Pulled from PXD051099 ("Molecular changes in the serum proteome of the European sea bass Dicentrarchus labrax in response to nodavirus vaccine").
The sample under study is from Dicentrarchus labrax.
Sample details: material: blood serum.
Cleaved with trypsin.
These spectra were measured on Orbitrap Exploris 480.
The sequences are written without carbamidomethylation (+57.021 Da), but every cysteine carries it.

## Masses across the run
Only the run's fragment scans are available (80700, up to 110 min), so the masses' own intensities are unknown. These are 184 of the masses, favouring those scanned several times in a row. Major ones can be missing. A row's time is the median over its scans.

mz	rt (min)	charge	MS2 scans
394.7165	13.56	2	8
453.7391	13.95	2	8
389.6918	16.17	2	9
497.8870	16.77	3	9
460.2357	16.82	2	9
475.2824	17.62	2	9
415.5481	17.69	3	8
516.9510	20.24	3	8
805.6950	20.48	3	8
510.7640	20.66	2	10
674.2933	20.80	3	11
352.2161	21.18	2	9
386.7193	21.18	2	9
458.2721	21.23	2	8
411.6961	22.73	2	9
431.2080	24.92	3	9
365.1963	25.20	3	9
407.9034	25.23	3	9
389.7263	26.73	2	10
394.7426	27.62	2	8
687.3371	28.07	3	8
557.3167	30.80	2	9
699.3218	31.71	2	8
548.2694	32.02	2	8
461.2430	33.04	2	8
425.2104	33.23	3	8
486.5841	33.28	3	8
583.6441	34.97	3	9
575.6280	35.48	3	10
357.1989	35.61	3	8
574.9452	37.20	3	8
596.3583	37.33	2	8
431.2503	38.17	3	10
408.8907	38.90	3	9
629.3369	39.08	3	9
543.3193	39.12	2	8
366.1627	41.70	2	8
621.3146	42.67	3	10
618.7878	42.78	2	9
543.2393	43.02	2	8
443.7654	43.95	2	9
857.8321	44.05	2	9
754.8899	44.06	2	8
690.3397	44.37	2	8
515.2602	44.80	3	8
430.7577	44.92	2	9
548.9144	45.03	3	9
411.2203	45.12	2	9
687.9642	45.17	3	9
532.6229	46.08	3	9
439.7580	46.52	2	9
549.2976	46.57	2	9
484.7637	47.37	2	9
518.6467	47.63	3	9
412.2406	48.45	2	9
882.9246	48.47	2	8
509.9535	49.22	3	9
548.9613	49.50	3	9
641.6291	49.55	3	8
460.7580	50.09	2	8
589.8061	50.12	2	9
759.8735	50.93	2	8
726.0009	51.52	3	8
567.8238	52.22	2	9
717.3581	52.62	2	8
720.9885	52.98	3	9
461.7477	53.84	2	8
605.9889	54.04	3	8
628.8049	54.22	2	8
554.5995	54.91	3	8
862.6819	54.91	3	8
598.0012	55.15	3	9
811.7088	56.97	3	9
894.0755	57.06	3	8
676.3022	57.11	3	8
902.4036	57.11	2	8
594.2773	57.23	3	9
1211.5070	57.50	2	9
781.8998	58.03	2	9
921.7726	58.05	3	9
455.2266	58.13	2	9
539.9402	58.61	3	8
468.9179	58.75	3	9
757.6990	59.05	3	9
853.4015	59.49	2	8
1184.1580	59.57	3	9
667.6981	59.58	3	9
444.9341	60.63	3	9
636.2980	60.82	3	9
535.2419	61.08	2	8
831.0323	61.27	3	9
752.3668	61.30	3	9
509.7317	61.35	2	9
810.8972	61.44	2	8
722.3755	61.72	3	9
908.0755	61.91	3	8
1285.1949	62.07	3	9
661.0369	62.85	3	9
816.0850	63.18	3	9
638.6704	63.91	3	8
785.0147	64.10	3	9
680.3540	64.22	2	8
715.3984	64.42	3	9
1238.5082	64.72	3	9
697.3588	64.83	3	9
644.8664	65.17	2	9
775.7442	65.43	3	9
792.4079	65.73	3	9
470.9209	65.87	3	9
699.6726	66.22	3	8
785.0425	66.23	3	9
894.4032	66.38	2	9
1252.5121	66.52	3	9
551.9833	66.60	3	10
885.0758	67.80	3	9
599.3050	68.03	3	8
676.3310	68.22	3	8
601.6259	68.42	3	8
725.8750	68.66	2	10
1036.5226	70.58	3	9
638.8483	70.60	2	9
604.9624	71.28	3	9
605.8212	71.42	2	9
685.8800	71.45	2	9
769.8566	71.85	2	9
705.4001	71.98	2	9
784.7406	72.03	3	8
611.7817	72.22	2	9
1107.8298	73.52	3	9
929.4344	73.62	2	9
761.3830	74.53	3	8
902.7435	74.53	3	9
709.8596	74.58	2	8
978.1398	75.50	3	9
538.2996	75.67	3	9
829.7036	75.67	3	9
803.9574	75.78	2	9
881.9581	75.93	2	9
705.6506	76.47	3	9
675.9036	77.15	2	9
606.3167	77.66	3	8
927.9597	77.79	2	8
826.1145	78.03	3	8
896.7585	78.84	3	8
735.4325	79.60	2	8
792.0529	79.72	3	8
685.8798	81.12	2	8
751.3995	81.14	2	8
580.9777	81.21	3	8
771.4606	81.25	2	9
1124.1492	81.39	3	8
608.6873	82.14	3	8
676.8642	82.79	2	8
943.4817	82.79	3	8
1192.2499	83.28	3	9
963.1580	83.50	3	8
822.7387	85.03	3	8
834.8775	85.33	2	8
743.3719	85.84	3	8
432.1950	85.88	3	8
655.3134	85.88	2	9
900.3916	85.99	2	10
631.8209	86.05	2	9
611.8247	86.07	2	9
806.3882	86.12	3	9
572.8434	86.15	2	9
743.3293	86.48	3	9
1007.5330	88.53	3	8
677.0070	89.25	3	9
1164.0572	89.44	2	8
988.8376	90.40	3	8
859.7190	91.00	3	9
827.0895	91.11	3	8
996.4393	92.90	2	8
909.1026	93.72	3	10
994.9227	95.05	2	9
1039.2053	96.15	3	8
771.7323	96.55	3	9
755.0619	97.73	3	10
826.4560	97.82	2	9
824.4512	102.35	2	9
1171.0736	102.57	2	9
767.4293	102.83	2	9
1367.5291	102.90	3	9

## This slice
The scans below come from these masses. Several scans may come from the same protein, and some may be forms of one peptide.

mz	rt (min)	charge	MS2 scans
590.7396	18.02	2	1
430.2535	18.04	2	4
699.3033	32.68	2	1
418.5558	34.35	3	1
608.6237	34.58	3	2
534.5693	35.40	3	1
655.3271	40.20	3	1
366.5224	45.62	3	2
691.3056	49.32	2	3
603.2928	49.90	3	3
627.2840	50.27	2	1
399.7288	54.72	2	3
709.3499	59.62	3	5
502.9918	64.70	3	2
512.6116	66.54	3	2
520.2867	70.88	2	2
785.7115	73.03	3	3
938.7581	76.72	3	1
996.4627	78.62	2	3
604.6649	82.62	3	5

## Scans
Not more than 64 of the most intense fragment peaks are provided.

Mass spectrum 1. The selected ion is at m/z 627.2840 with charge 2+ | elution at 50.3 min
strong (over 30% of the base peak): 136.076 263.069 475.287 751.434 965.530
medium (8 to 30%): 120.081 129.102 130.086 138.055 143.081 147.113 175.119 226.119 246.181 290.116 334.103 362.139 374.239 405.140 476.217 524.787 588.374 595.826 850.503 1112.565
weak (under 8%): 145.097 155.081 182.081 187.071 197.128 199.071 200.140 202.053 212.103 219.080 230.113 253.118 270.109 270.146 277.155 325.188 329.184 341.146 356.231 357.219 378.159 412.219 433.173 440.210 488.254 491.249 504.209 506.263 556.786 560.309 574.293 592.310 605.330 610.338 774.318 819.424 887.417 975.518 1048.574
Peak labels: no ion series assigned
Best candidate: no confident match
Seems to contain ions of: AAM[Oxidation]DVYLTQVK (2+, m/z 627.82): 143.08 (b2), 147.11 (y1), 246.18 (y2), 290.12 (b3), 374.24 (y3), 475.29 (y4), 504.21 (b5), 588.37 (y5), 751.43 (y6), 850.50 (y7), 965.53 (y8), 1112.57 (y9)

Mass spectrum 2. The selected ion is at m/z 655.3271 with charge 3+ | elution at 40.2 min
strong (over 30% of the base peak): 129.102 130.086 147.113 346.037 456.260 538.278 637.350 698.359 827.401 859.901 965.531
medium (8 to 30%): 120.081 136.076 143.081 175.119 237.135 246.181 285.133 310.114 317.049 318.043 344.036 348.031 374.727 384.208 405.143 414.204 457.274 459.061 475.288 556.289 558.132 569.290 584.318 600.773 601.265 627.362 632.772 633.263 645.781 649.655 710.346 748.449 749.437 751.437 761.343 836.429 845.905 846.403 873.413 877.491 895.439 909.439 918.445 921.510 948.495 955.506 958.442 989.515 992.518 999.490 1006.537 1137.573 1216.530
Peak labels: 147.11 (y1), 246.18 (y2), 748.45 (y6), 374.73 (y6(2+)), 877.49 (y7), 1006.54 (y8), 1137.57 (y9), 569.29 (y9(2+)), 456.26 (b4), 584.32 (b5), 698.36 (b6), 827.40 (b7), 414.20 (b7(2+)), 958.44 (b8), 1216.53 (b10), 859.90 (b14(2+)), 909.44 (b15(2+)), 129.10 (y1-18), 130.09 (y1-17), 989.52 (y8-17), 895.44 (y15-18(2+)), 649.66 (precursor-17(3+)), 120.08 (immonium F)
Best candidate: RALDQNEMEEFRAQVK
Estimated confidence: confident
From: Apolipoprotein M (A0A8C4EH70)

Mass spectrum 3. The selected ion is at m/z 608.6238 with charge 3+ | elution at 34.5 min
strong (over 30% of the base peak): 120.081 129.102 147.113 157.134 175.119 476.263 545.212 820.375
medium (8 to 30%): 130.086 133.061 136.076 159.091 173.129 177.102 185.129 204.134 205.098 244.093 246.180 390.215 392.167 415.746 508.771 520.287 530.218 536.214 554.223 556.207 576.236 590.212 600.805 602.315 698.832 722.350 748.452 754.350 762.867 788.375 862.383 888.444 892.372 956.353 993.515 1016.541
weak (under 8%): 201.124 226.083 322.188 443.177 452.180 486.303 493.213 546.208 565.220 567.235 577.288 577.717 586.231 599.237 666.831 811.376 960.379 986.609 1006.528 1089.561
Against scan 2, the neutral mass is about 140.11 Da lighter. The peaks in common include that scan's y1, y2, y6 and y8.
Peak labels: 147.11 (y1), 246.18 (y2), 748.45 (y6), 1006.53 (y8), 577.29 (y9(2+)), 698.83 (y11(2+)), 762.87 (y12(2+)), 820.38 (y13(2+)), 185.13 (b2), 129.10 (y1-18), 130.09 (y1-17), 666.83 (y11-64(2+)), 754.35 (y12-17(2+)), 788.38 (y13-64(2+)), 811.38 (y13-18(2+)), 157.13 (a2), 120.08 (immonium F)
Best candidate: ALDQNEM[Oxidation]EEFRAQVK
Estimated confidence: confident
From: Apolipoprotein M (A0A8C4EH70)

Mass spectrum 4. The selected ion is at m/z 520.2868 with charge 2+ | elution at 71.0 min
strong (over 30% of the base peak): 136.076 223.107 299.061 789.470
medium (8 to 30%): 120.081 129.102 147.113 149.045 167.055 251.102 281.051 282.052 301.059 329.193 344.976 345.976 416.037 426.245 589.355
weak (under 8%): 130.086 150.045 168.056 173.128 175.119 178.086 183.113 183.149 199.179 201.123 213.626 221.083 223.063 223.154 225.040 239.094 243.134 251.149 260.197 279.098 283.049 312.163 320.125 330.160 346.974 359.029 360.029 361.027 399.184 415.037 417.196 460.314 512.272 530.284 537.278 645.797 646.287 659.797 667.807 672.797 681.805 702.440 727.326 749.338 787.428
Peak labels: 147.11 (y1), 260.20 (y2), 460.31 (y4), 589.36 (y5), 702.44 (y6), 789.47 (y7), 251.10 (b2), 129.10 (y1-18), 130.09 (y1-17), 320.13 (b3-18), 223.11 (a2), 173.13 (int SL-28), 183.11 (int SL-18), 201.12 (int SL), 243.13 (int LE), 417.20 (int SLES), 136.08 (immonium Y)
Best candidate: SYSLESLLK
Estimated confidence: confident
From: Serpin domain-containing protein (A0A8P4KBS7)

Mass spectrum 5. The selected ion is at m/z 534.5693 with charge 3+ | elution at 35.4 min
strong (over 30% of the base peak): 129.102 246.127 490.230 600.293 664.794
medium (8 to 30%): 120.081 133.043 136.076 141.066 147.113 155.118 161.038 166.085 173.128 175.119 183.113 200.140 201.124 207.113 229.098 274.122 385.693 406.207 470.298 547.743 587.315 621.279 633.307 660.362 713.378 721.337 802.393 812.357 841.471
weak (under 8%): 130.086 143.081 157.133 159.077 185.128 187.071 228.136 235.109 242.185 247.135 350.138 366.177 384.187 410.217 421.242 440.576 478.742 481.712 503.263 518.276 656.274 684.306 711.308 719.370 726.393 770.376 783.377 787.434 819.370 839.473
Peak labels: 175.12 (y1), 410.22 (y6(2+)), 490.23 (y7(2+)), 547.74 (y8(2+)), 621.28 (y9(2+)), 664.79 (y10(2+)), 721.34 (y11(2+)), 274.12 (b2), 802.39 (y6-17), 481.71 (y7-17(2+)), 133.04 (a1), 246.13 (a2), 173.13 (int LS-28), 183.11 (int LS-18), 201.12 (int LS), 207.11 (int SF-28), 235.11 (int SF), 350.14 (int SFD), 120.08 (immonium F), 136.08 (immonium Y)
Best candidate: CLSFDCPNNYRR
Estimated confidence: confident
From: Fibulin-1 (fbln1, A0A8C4I756)

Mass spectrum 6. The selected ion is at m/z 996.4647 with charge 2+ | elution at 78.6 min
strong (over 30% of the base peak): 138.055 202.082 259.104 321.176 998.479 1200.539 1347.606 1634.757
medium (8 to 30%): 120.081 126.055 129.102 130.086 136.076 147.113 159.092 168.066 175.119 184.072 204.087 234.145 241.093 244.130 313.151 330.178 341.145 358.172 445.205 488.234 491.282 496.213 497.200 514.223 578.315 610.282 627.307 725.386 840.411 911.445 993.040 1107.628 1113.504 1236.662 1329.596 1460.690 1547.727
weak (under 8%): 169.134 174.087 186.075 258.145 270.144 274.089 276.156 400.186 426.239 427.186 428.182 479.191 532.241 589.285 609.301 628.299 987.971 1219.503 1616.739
Peak labels: 147.11 (y1), 234.15 (y2), 321.18 (y3), 491.28 (y5), 578.32 (y6), 725.39 (y7), 840.41 (y8), 911.45 (y9), 998.48 (y10), 1113.50 (y11), 1200.54 (y12), 1347.61 (y13), 1460.69 (y14), 1547.73 (y15), 1634.76 (y16), 202.08 (b2), 259.10 (b3), 358.17 (b4), 445.21 (b5), 532.24 (b6), 129.10 (y1-18), 130.09 (y1-17), 1329.60 (y13-18), 1616.74 (y16-18), 184.07 (b2-18), 241.09 (b3-18), 341.15 (b4-17), 428.18 (b5-17), 514.22 (b6-18), 627.31 (b7-18), 628.30 (b7-17), 174.09 (a2), 330.18 (a4), 244.13 (int SGV), 258.15 (int SGI), 120.08 (immonium F)
Best candidate: NSGVSSIFSDSADFSGISSK
Estimated confidence: confident
From: Serpin domain-containing protein (A0A8P4KBS7)

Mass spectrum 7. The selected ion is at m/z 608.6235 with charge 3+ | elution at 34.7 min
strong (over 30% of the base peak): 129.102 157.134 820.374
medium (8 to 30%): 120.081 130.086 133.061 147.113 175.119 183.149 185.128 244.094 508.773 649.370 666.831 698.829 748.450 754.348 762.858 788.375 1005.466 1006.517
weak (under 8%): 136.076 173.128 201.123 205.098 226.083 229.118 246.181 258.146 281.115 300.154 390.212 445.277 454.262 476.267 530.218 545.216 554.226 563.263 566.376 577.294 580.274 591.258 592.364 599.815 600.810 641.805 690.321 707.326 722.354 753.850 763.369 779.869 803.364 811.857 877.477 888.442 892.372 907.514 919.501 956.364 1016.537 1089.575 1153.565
The same precursor as scan 3 and at about the same time. Shared peaks include scan 3's y1, y2, y6, y8, y9(2+), y11(2+), y12(2+) and y13(2+).
Peak labels: 147.11 (y1), 246.18 (y2), 445.28 (y4), 748.45 (y6), 877.48 (y7), 1006.52 (y8), 1153.57 (y9), 577.29 (y9(2+)), 641.81 (y10(2+)), 698.83 (y11(2+)), 762.86 (y12(2+)), 820.37 (y13(2+)), 185.13 (b2), 300.15 (b3), 129.10 (y1-18), 130.09 (y1-17), 1089.58 (y9-64), 666.83 (y11-64(2+)), 690.32 (y11-17(2+)), 753.85 (y12-18(2+)), 754.35 (y12-17(2+)), 788.38 (y13-64(2+)), 811.86 (y13-17(2+)), 157.13 (a2), 201.12 (int LD-28), 229.12 (int LD), 244.09 (int DQ), 120.08 (immonium F)
Best candidate: ALDQNEM[Oxidation]EEFRAQVK
Estimated confidence: confident
From: Apolipoprotein M (A0A8C4EH70)

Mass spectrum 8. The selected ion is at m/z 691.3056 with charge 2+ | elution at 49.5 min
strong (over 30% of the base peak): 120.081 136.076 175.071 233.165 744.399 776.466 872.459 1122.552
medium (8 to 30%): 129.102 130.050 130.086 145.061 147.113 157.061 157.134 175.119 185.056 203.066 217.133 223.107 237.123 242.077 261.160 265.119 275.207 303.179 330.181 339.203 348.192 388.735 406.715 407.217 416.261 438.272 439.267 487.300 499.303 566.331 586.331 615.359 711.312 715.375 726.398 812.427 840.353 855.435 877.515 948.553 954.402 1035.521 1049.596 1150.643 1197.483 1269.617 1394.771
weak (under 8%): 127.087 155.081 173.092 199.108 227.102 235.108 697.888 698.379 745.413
Peak labels: 175.12 (y1), 711.31 (y5), 840.35 (y6), 954.40 (y7), 1197.48 (y9), 157.13 (a2), 120.08 (immonium F)
Best candidate: ALDQNEMEEFR
Estimated confidence: probable
From: Apolipoprotein M (A0A8C4EH70)
Likely co-fragmented peptide: LFSYQEQALQR (2+, m/z 691.86): 261.16 (b2), 303.18 (y2), 348.19 (b3), 416.26 (y3), 487.30 (y4), 615.36 (y5), 744.40 (y6), 872.46 (y7), 1035.52 (y8), 1122.55 (y9), 1269.62 (y10)

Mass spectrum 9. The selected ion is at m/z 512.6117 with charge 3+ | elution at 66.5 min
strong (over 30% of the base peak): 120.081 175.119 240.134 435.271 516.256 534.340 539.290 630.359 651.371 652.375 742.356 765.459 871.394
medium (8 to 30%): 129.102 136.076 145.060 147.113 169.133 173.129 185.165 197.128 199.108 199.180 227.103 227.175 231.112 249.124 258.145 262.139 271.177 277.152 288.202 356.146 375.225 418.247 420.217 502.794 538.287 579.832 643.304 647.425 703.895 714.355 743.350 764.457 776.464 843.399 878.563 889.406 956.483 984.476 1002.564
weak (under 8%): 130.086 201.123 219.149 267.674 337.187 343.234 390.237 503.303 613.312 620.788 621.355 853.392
Peak labels: 175.12 (y1), 288.20 (y2), 435.27 (y3), 534.34 (y4), 267.67 (y4(2+)), 647.43 (y5), 776.46 (y6), 1002.56 (y8), 579.83 (y9(2+)), 630.36 (y10(2+)), 703.90 (y11(2+)), 889.41 (b7), 271.18 (y2-17), 418.25 (y3-17), 621.36 (y10-18(2+)), 516.26 (b4-18), 613.31 (b5-18), 742.36 (b6-18), 871.39 (b7-18), 984.48 (b8-18), 249.12 (a2), 199.11 (int PE-28), 227.10 (int PE), 356.15 (int PEE), 120.08 (immonium F)
Best candidate: EFTRPEEIVFLR
Estimated confidence: confident
From: Fibulin-1 (fbln1, A0A8C4I756)
Likely co-fragmented peptide: GSLIIYLDK (2+, m/z 511.30): 145.06 (b2), 147.11 (y1), 258.15 (b3), 262.14 (y2), 375.23 (y3), 538.29 (y4), 651.37 (y5), 764.46 (y6)

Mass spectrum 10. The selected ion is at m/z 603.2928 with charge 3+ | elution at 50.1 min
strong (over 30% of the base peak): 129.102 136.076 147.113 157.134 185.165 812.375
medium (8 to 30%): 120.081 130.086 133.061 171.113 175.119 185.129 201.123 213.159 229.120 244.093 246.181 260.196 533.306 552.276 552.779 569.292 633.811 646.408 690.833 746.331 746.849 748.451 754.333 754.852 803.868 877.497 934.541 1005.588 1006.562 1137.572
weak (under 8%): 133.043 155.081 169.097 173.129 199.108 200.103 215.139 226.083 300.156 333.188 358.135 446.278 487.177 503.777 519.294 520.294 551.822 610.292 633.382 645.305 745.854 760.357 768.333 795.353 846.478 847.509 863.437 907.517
Against scan 7, the neutral mass is about 15.99 Da lighter. Shared peaks include scan 7's b2, b3, y1, y2, y6 and y7. Shifted by that mass, divided by the ion's charge: scan 7's y9 to 1137.57, y9(2+) to 569.29, y10(2+) to 633.81, y11(2+) to 690.83, y12(2+) to 754.85.
Peak labels: 147.11 (y1), 246.18 (y2), 748.45 (y6), 877.50 (y7), 503.78 (y8(2+)), 1137.57 (y9), 569.29 (y9(2+)), 633.81 (y10(2+)), 690.83 (y11(2+)), 754.85 (y12(2+)), 812.38 (y13(2+)), 185.13 (b2), 300.16 (b3), 129.10 (y1-18), 130.09 (y1-17), 745.85 (y12-18(2+)), 803.87 (y13-17(2+)), 157.13 (a2), 200.10 (int AQ), 201.12 (int LD-28), 229.12 (int LD), 244.09 (int DQ), 358.14 (int DQN), 487.18 (int DQNE), 120.08 (immonium F)
Best candidate: ALDQNEMEEFRAQVK
Estimated confidence: confident
From: Apolipoprotein M (A0A8C4EH70)

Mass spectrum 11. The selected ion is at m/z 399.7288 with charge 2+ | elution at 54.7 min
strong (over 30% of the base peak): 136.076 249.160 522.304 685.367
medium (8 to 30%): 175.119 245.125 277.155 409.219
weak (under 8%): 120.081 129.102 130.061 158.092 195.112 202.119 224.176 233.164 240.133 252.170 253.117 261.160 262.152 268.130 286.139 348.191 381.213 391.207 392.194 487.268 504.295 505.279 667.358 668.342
Peak labels: no ion series assigned
Best candidate: not identified

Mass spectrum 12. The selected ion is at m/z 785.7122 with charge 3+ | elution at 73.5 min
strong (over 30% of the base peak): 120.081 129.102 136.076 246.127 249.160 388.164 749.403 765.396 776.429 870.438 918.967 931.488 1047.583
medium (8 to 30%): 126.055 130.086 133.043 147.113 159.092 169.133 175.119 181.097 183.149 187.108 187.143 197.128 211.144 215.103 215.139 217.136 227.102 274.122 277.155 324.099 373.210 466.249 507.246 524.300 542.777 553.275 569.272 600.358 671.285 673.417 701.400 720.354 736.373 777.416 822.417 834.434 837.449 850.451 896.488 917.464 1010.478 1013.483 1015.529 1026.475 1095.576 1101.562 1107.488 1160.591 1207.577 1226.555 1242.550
Peak labels: 147.11 (y1), 373.21 (y3), 187.11 (y3(2+)), 1101.56 (y9), 870.44 (y15(2+)), 918.97 (y16(2+)), 274.12 (b2), 388.16 (b3), 129.10 (y1-18), 130.09 (y1-17), 542.78 (y9-17(2+)), 133.04 (a1), 246.13 (a2)
Best candidate: CLNMPPPVVMDPTKELCPEK
Estimated confidence: probable
From: Apolipoprotein M (A0A8C4EH70)

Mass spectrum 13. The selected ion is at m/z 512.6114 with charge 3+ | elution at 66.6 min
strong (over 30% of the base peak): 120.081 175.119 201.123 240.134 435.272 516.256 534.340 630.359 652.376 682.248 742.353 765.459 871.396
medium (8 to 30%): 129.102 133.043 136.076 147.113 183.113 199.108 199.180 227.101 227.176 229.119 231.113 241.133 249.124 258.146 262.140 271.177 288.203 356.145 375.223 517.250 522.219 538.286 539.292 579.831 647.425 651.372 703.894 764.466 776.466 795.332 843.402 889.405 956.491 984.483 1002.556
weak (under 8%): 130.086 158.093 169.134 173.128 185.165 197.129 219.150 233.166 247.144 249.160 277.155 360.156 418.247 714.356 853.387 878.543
Same precursor as scan 9 and at about the same time. Shared peaks include that scan's y3, y4, y5, y6, y8, y9(2+), y10(2+) and y11(2+).
Peak labels: 175.12 (y1), 288.20 (y2), 435.27 (y3), 534.34 (y4), 647.43 (y5), 776.47 (y6), 1002.56 (y8), 579.83 (y9(2+)), 630.36 (y10(2+)), 703.89 (y11(2+)), 889.41 (b7), 158.09 (y1-17), 271.18 (y2-17), 418.25 (y3-17), 360.16 (b3-18), 516.26 (b4-18), 742.35 (b6-18), 871.40 (b7-18), 984.48 (b8-18), 249.12 (a2), 199.11 (int PE-28), 219.15 (int VF-28), 227.10 (int PE), 247.14 (int VF), 356.15 (int PEE), 120.08 (immonium F)
Best candidate: EFTRPEEIVFLR
Estimated confidence: confident
From: Fibulin-1 (fbln1, A0A8C4I756)
Likely co-fragmented peptide: GSLIIYLDK (2+, m/z 511.30): 147.11 (y1), 258.15 (b3), 262.14 (y2), 375.22 (y3), 538.29 (y4), 651.37 (y5)

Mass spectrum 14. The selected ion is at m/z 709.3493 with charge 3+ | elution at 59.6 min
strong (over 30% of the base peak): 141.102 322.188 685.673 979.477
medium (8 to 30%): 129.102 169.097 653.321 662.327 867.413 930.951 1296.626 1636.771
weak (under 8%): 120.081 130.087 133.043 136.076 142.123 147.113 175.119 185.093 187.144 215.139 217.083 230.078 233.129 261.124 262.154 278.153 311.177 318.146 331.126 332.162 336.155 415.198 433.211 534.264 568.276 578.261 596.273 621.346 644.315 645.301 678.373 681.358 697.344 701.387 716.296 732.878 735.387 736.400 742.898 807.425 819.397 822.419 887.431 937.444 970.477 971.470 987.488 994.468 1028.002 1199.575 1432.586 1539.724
Peak labels: 175.12 (y1), 322.19 (y2), 534.26 (y4), 662.33 (y5), 987.49 (y8), 678.37 (y11(2+)), 742.90 (y12(2+)), 807.43 (y13(2+)), 887.43 (y14(2+)), 930.95 (y15(2+)), 979.48 (y16(2+)), 653.32 (y16(3+)), 1028.00 (y17(2+)), 685.67 (y17(3+)), 169.10 (b2), 644.32 (y5-18), 645.30 (y5-17), 141.10 (a2), 185.09 (int PS), 716.30 (int PSCEEL), 120.08 (immonium F), 133.04 (immonium C(cam))
Best candidate: APPSCEELVRPLDQPDFR
Estimated confidence: confident
From: Apolipoprotein M (A0A8C4EH70)

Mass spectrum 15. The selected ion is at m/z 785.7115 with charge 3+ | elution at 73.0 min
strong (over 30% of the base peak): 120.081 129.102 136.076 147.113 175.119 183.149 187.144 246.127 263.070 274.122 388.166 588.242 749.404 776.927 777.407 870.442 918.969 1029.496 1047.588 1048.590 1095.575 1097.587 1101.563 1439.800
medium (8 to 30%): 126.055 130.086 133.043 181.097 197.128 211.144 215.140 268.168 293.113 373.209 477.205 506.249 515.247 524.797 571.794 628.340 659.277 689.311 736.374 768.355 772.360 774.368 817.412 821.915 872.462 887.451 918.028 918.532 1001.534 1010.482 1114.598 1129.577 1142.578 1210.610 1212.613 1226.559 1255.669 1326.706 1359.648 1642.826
Same precursor as scan 12. Recurring here: scan 12's b2, b3, y1, y3, y9, y15(2+) and y16(2+).
Peak labels: 147.11 (y1), 373.21 (y3), 1101.56 (y9), 1642.83 (y14), 821.92 (y14(2+)), 870.44 (y15(2+)), 918.97 (y16(2+)), 274.12 (b2), 388.17 (b3), 129.10 (y1-18), 130.09 (y1-17), 133.04 (a1), 246.13 (a2)
Best candidate: CLNMPPPVVMDPTKELCPEK
Estimated confidence: probable
From: Apolipoprotein M (A0A8C4EH70)

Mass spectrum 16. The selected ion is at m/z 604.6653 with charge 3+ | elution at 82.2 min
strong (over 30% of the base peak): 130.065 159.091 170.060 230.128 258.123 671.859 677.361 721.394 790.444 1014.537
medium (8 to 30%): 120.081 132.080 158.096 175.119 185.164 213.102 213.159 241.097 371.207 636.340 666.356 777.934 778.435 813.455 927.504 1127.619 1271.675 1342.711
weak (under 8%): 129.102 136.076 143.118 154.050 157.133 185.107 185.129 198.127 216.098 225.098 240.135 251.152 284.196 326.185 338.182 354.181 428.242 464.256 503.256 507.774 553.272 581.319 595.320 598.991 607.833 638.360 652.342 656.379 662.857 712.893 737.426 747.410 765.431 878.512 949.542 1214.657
Peak labels: 175.12 (y1), 677.36 (y5), 790.44 (y6), 927.50 (y7), 464.26 (y7(2+)), 1014.54 (y8), 507.77 (y8(2+)), 1127.62 (y9), 1214.66 (y10), 607.83 (y10(2+)), 1271.68 (y11), 636.34 (y11(2+)), 1342.71 (y12), 671.86 (y12(2+)), 721.39 (y13(2+)), 777.93 (y14(2+)), 813.46 (y15(2+)), 258.12 (b2), 371.21 (b3), 662.86 (y12-18(2+)), 230.13 (a2), 598.99 (precursor-17(3+)), 157.13 (int AL-28), 185.13 (int AL), 185.16 (int LV-28), 213.16 (int LV), 216.10 (int AGS), 225.10 (int SH), 251.15 (int HL), 284.20 (int ALV), 338.18 (int LSH), 136.08 (immonium Y), 159.09 (immonium W), 778.44 (y14(2+) iso1)
Best candidate: WALVAGSLSHLPYLER
Estimated confidence: confident
From: Apolipoprotein M (A0A8C4EH70)

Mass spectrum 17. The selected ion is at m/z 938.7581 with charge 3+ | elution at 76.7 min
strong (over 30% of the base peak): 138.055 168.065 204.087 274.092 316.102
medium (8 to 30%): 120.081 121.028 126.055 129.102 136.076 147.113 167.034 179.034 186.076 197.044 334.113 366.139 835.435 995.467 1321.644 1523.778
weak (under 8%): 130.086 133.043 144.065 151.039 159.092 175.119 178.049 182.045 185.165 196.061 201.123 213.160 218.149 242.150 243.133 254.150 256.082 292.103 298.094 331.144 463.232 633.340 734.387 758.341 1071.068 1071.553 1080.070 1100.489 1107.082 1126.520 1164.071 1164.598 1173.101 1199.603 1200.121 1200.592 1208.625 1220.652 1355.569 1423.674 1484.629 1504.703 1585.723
Peak labels: 147.11 (y1), 218.15 (y2), 463.23 (y4), 633.34 (y6), 734.39 (y7), 835.44 (y8), 995.47 (y9), 1126.52 (y10), 1355.57 (y12), 1484.63 (y13), 213.16 (b2), 758.34 (b6), 129.10 (y1-18), 130.09 (y1-17), 201.12 (y2-17), 1100.49 (b9-18), 185.17 (a2), 133.04 (immonium C(cam))
Best candidate: IVQEQCCVTVLEDNMCTTGINMAK
Estimated confidence: probable
From: Fibulin-1 (fbln1, A0A8C4I756)

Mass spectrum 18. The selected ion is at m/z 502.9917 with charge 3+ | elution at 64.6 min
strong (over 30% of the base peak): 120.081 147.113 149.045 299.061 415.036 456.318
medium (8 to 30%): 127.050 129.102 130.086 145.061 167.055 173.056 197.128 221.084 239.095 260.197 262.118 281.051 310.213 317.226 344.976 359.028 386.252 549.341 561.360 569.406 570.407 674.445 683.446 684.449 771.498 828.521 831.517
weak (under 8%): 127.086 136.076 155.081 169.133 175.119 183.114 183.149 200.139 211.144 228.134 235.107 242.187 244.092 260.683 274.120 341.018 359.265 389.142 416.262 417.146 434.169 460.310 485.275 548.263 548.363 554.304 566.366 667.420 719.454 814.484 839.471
Peak labels: 147.11 (y1), 260.20 (y2), 359.27 (y3), 460.31 (y4), 561.36 (y5), 674.45 (y6), 771.50 (y7), 386.25 (y7(2+)), 828.52 (y8), 228.13 (b2), 566.37 (b5), 129.10 (y1-18), 130.09 (y1-17), 242.19 (y2-18), 549.34 (b5-17), 200.14 (a2)
Best candidate: QVKPLIGPLTTVLK
Estimated confidence: confident
From: Fibulin-1 (fbln1, A0A8C4I756)
Likely co-fragmented peptide: GDFNIPVIK (2+, m/z 501.78): 173.06 (b2), 434.17 (b4), 456.32 (y4), 569.41 (y5), 683.45 (y6)

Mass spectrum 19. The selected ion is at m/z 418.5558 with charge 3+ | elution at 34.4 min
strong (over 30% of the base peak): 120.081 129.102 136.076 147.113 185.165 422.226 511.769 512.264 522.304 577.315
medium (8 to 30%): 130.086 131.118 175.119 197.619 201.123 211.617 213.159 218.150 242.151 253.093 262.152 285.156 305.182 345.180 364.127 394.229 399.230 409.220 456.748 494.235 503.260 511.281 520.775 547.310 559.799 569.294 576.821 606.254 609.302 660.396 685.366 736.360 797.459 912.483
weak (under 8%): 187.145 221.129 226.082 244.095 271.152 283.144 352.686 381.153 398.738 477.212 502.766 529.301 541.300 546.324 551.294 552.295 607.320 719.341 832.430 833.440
Peak labels: 175.12 (y1), 262.15 (y2), 409.22 (y3), 522.30 (y4), 685.37 (y5), 832.43 (y6), 422.23 (b3), 211.62 (b3(2+)), 569.29 (b4), 394.23 (a3), 541.30 (a4), 120.08 (immonium F), 136.08 (immonium Y)
Best candidate: RQHFYLFSR
Estimated confidence: confident
From: Apolipoprotein M (A0A8C4EH70)

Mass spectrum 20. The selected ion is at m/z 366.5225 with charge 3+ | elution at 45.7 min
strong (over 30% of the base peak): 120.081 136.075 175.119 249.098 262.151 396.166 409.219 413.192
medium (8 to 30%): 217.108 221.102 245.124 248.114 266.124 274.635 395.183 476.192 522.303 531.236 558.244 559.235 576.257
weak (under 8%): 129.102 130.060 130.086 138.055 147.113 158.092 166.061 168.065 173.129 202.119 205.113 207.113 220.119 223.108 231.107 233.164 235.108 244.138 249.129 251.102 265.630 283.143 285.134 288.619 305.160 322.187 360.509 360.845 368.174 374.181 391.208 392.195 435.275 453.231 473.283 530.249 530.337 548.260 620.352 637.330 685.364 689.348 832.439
Against scan 19, this peptide measures about 156.10 Da lighter. Shared peaks include that scan's y1, y2, y3, y4, y5 and y6. Moved by the same mass: scan 19's b3 to 266.12 (b2 here), b4 to 413.19 (b3 here).
Peak labels: 175.12 (y1), 262.15 (y2), 409.22 (y3), 205.11 (y3(2+)), 522.30 (y4), 685.36 (y5), 832.44 (y6), 266.12 (b2), 413.19 (b3), 576.26 (b4), 689.35 (b5), 158.09 (y1-17), 244.14 (y2-18), 245.12 (y2-17), 391.21 (y3-18), 392.20 (y3-17), 248.11 (b2-18), 249.10 (b2-17), 395.18 (b3-18), 396.17 (b3-17), 558.24 (b4-18), 559.24 (b4-17), 548.26 (a4), 360.85 (precursor-17(3+)), 207.11 (int FS-28), 235.11 (int FS), 285.13 (int HF), 120.08 (immonium F), 136.08 (immonium Y)
Best candidate: QHFYLFSR
Estimated confidence: confident
From: Apolipoprotein M (A0A8C4EH70)

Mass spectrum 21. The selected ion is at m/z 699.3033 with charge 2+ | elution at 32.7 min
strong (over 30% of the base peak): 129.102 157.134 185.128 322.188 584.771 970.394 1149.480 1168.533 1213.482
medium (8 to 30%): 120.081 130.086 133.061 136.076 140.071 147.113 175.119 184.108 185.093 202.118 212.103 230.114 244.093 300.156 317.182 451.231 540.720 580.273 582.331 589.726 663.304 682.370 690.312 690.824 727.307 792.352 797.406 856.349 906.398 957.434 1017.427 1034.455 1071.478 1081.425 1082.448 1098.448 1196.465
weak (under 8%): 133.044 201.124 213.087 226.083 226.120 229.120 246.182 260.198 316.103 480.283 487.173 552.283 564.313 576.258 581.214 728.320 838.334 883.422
Against scan 8, the neutral mass is about 16.00 Da heavier. Shared peaks include that scan's y1. Shifted by that mass: scan 8's y5 to 727.31, y6 to 856.35, y7 to 970.39, y9 to 1213.48.
Peak labels: 175.12 (y1), 322.19 (y2), 451.23 (y3), 580.27 (y4), 727.31 (y5), 856.35 (y6), 970.39 (y7), 1098.45 (y8), 1213.48 (y9), 185.13 (b2), 300.16 (b3), 792.35 (y6-64), 838.33 (y6-18), 906.40 (y7-64), 1034.46 (y8-64), 1081.43 (y8-17), 540.72 (y8-18(2+)), 1149.48 (y9-64), 157.13 (a2), 201.12 (int LD-28), 229.12 (int LD), 244.09 (int DQ), 120.08 (immonium F)
Best candidate: ALDQNEM[Oxidation]EEFR
Estimated confidence: confident
From: Apolipoprotein M (A0A8C4EH70)
Likely co-fragmented peptide: QTPNCDTTSFVK (2+, m/z 699.32): 147.11 (y1), 230.11 (b2), 246.18 (y2), 480.28 (y4), 797.41 (y7), 957.43 (y8), 1071.48 (y9), 1168.53 (y10)

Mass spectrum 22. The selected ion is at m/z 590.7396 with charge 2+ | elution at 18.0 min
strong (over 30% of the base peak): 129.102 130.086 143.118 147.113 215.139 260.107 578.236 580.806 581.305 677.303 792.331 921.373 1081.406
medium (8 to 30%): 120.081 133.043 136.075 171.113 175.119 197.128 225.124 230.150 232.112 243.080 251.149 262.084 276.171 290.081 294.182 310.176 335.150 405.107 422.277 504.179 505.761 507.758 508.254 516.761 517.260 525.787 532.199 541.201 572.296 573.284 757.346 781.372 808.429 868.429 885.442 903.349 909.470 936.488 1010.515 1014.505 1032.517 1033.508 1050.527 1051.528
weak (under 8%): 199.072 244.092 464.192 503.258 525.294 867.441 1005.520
Peak labels: 175.12 (y1), 335.15 (y2), 464.19 (y3), 578.24 (y4), 677.30 (y5), 792.33 (y6), 921.37 (y7), 1081.41 (y8), 541.20 (y8(2+)), 260.11 (b2), 504.18 (b4), 532.20 (y8-18(2+)), 232.11 (a2), 405.11 (int CED), 133.04 (immonium C(cam))
Best candidate: VCEDVNECR
Estimated confidence: confident
From: Fibulin-1 (fbln1, A0A8C4I756)

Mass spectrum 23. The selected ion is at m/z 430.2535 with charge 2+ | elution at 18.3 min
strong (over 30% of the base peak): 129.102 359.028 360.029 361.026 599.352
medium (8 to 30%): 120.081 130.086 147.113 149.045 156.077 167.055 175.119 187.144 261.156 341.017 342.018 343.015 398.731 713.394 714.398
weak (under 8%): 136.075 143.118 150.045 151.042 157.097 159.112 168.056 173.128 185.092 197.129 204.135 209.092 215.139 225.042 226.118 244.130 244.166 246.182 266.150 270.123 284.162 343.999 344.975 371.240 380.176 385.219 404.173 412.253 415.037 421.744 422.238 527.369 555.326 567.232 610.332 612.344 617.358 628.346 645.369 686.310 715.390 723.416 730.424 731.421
Peak labels: 147.11 (y1), 261.16 (y2), 645.37 (y5), 215.14 (b2), 371.24 (b3), 599.35 (b5), 713.39 (b6), 129.10 (y1-18), 130.09 (y1-17), 244.13 (y2-17), 628.35 (y5-17), 197.13 (b2-18), 187.14 (a2), 421.74 (precursor-17(2+)), 385.22 (int RLD)
Best candidate: TIRLDNK
Estimated confidence: likely
From: Apolipoprotein M (A0A8C4EH70), if the peptide is right

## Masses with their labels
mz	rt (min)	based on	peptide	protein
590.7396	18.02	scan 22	VCEDVNECR	fbln1
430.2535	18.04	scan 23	TIRLDNK (uncertain)	Apolipoprotein M (A0A8C4EH70), if the peptide is right
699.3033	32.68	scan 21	ALDQNEM[Oxidation]EEFR	Apolipoprotein M (A0A8C4EH70)
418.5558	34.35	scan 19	RQHFYLFSR	Apolipoprotein M (A0A8C4EH70)
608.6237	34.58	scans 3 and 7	ALDQNEM[Oxidation]EEFRAQVK	Apolipoprotein M (A0A8C4EH70)
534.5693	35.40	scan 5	CLSFDCPNNYRR	fbln1
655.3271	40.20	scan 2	RALDQNEMEEFRAQVK	Apolipoprotein M (A0A8C4EH70)
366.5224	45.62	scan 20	QHFYLFSR	Apolipoprotein M (A0A8C4EH70)
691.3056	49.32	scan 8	ALDQNEMEEFR	Apolipoprotein M (A0A8C4EH70)
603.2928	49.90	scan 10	ALDQNEMEEFRAQVK	Apolipoprotein M (A0A8C4EH70)
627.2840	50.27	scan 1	unlabelled	-
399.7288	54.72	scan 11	unlabelled	-
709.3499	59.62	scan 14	APPSCEELVRPLDQPDFR	Apolipoprotein M (A0A8C4EH70)
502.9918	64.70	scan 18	QVKPLIGPLTTVLK	fbln1
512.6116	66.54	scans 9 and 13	EFTRPEEIVFLR	fbln1
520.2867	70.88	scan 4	SYSLESLLK	Serpin domain-containing protein (A0A8P4KBS7)
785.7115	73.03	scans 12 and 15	CLNMPPPVVMDPTKELCPEK	Apolipoprotein M (A0A8C4EH70)
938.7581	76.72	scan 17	IVQEQCCVTVLEDNMCTTGINMAK	fbln1
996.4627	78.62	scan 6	NSGVSSIFSDSADFSGISSK	Serpin domain-containing protein (A0A8P4KBS7)
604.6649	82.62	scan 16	WALVAGSLSHLPYLER	Apolipoprotein M (A0A8C4EH70)

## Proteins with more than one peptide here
- Scans 2, 3, 7, 8, 10, 12, 14, 15, 16, 19, 20 and 21: 8 peptides of Apolipoprotein M (A0A8C4EH70). These scans cover residues 22-39, 45-60, 140-148 and 150-185 of its 196 residues. Scan 23 may belong here too.
- Scans 4 and 6: 2 peptides of Serpin domain-containing protein (A0A8P4KBS7). These scans cover residues 20-48 of its 117 residues.
- Scans 5, 9, 13, 17, 18 and 22: 5 peptides of Fibulin-1 (fbln1, A0A8C4I756). These scans cover residues 55-78, 380-388, 535-546, 593-604 and 650-663 of its 691 residues.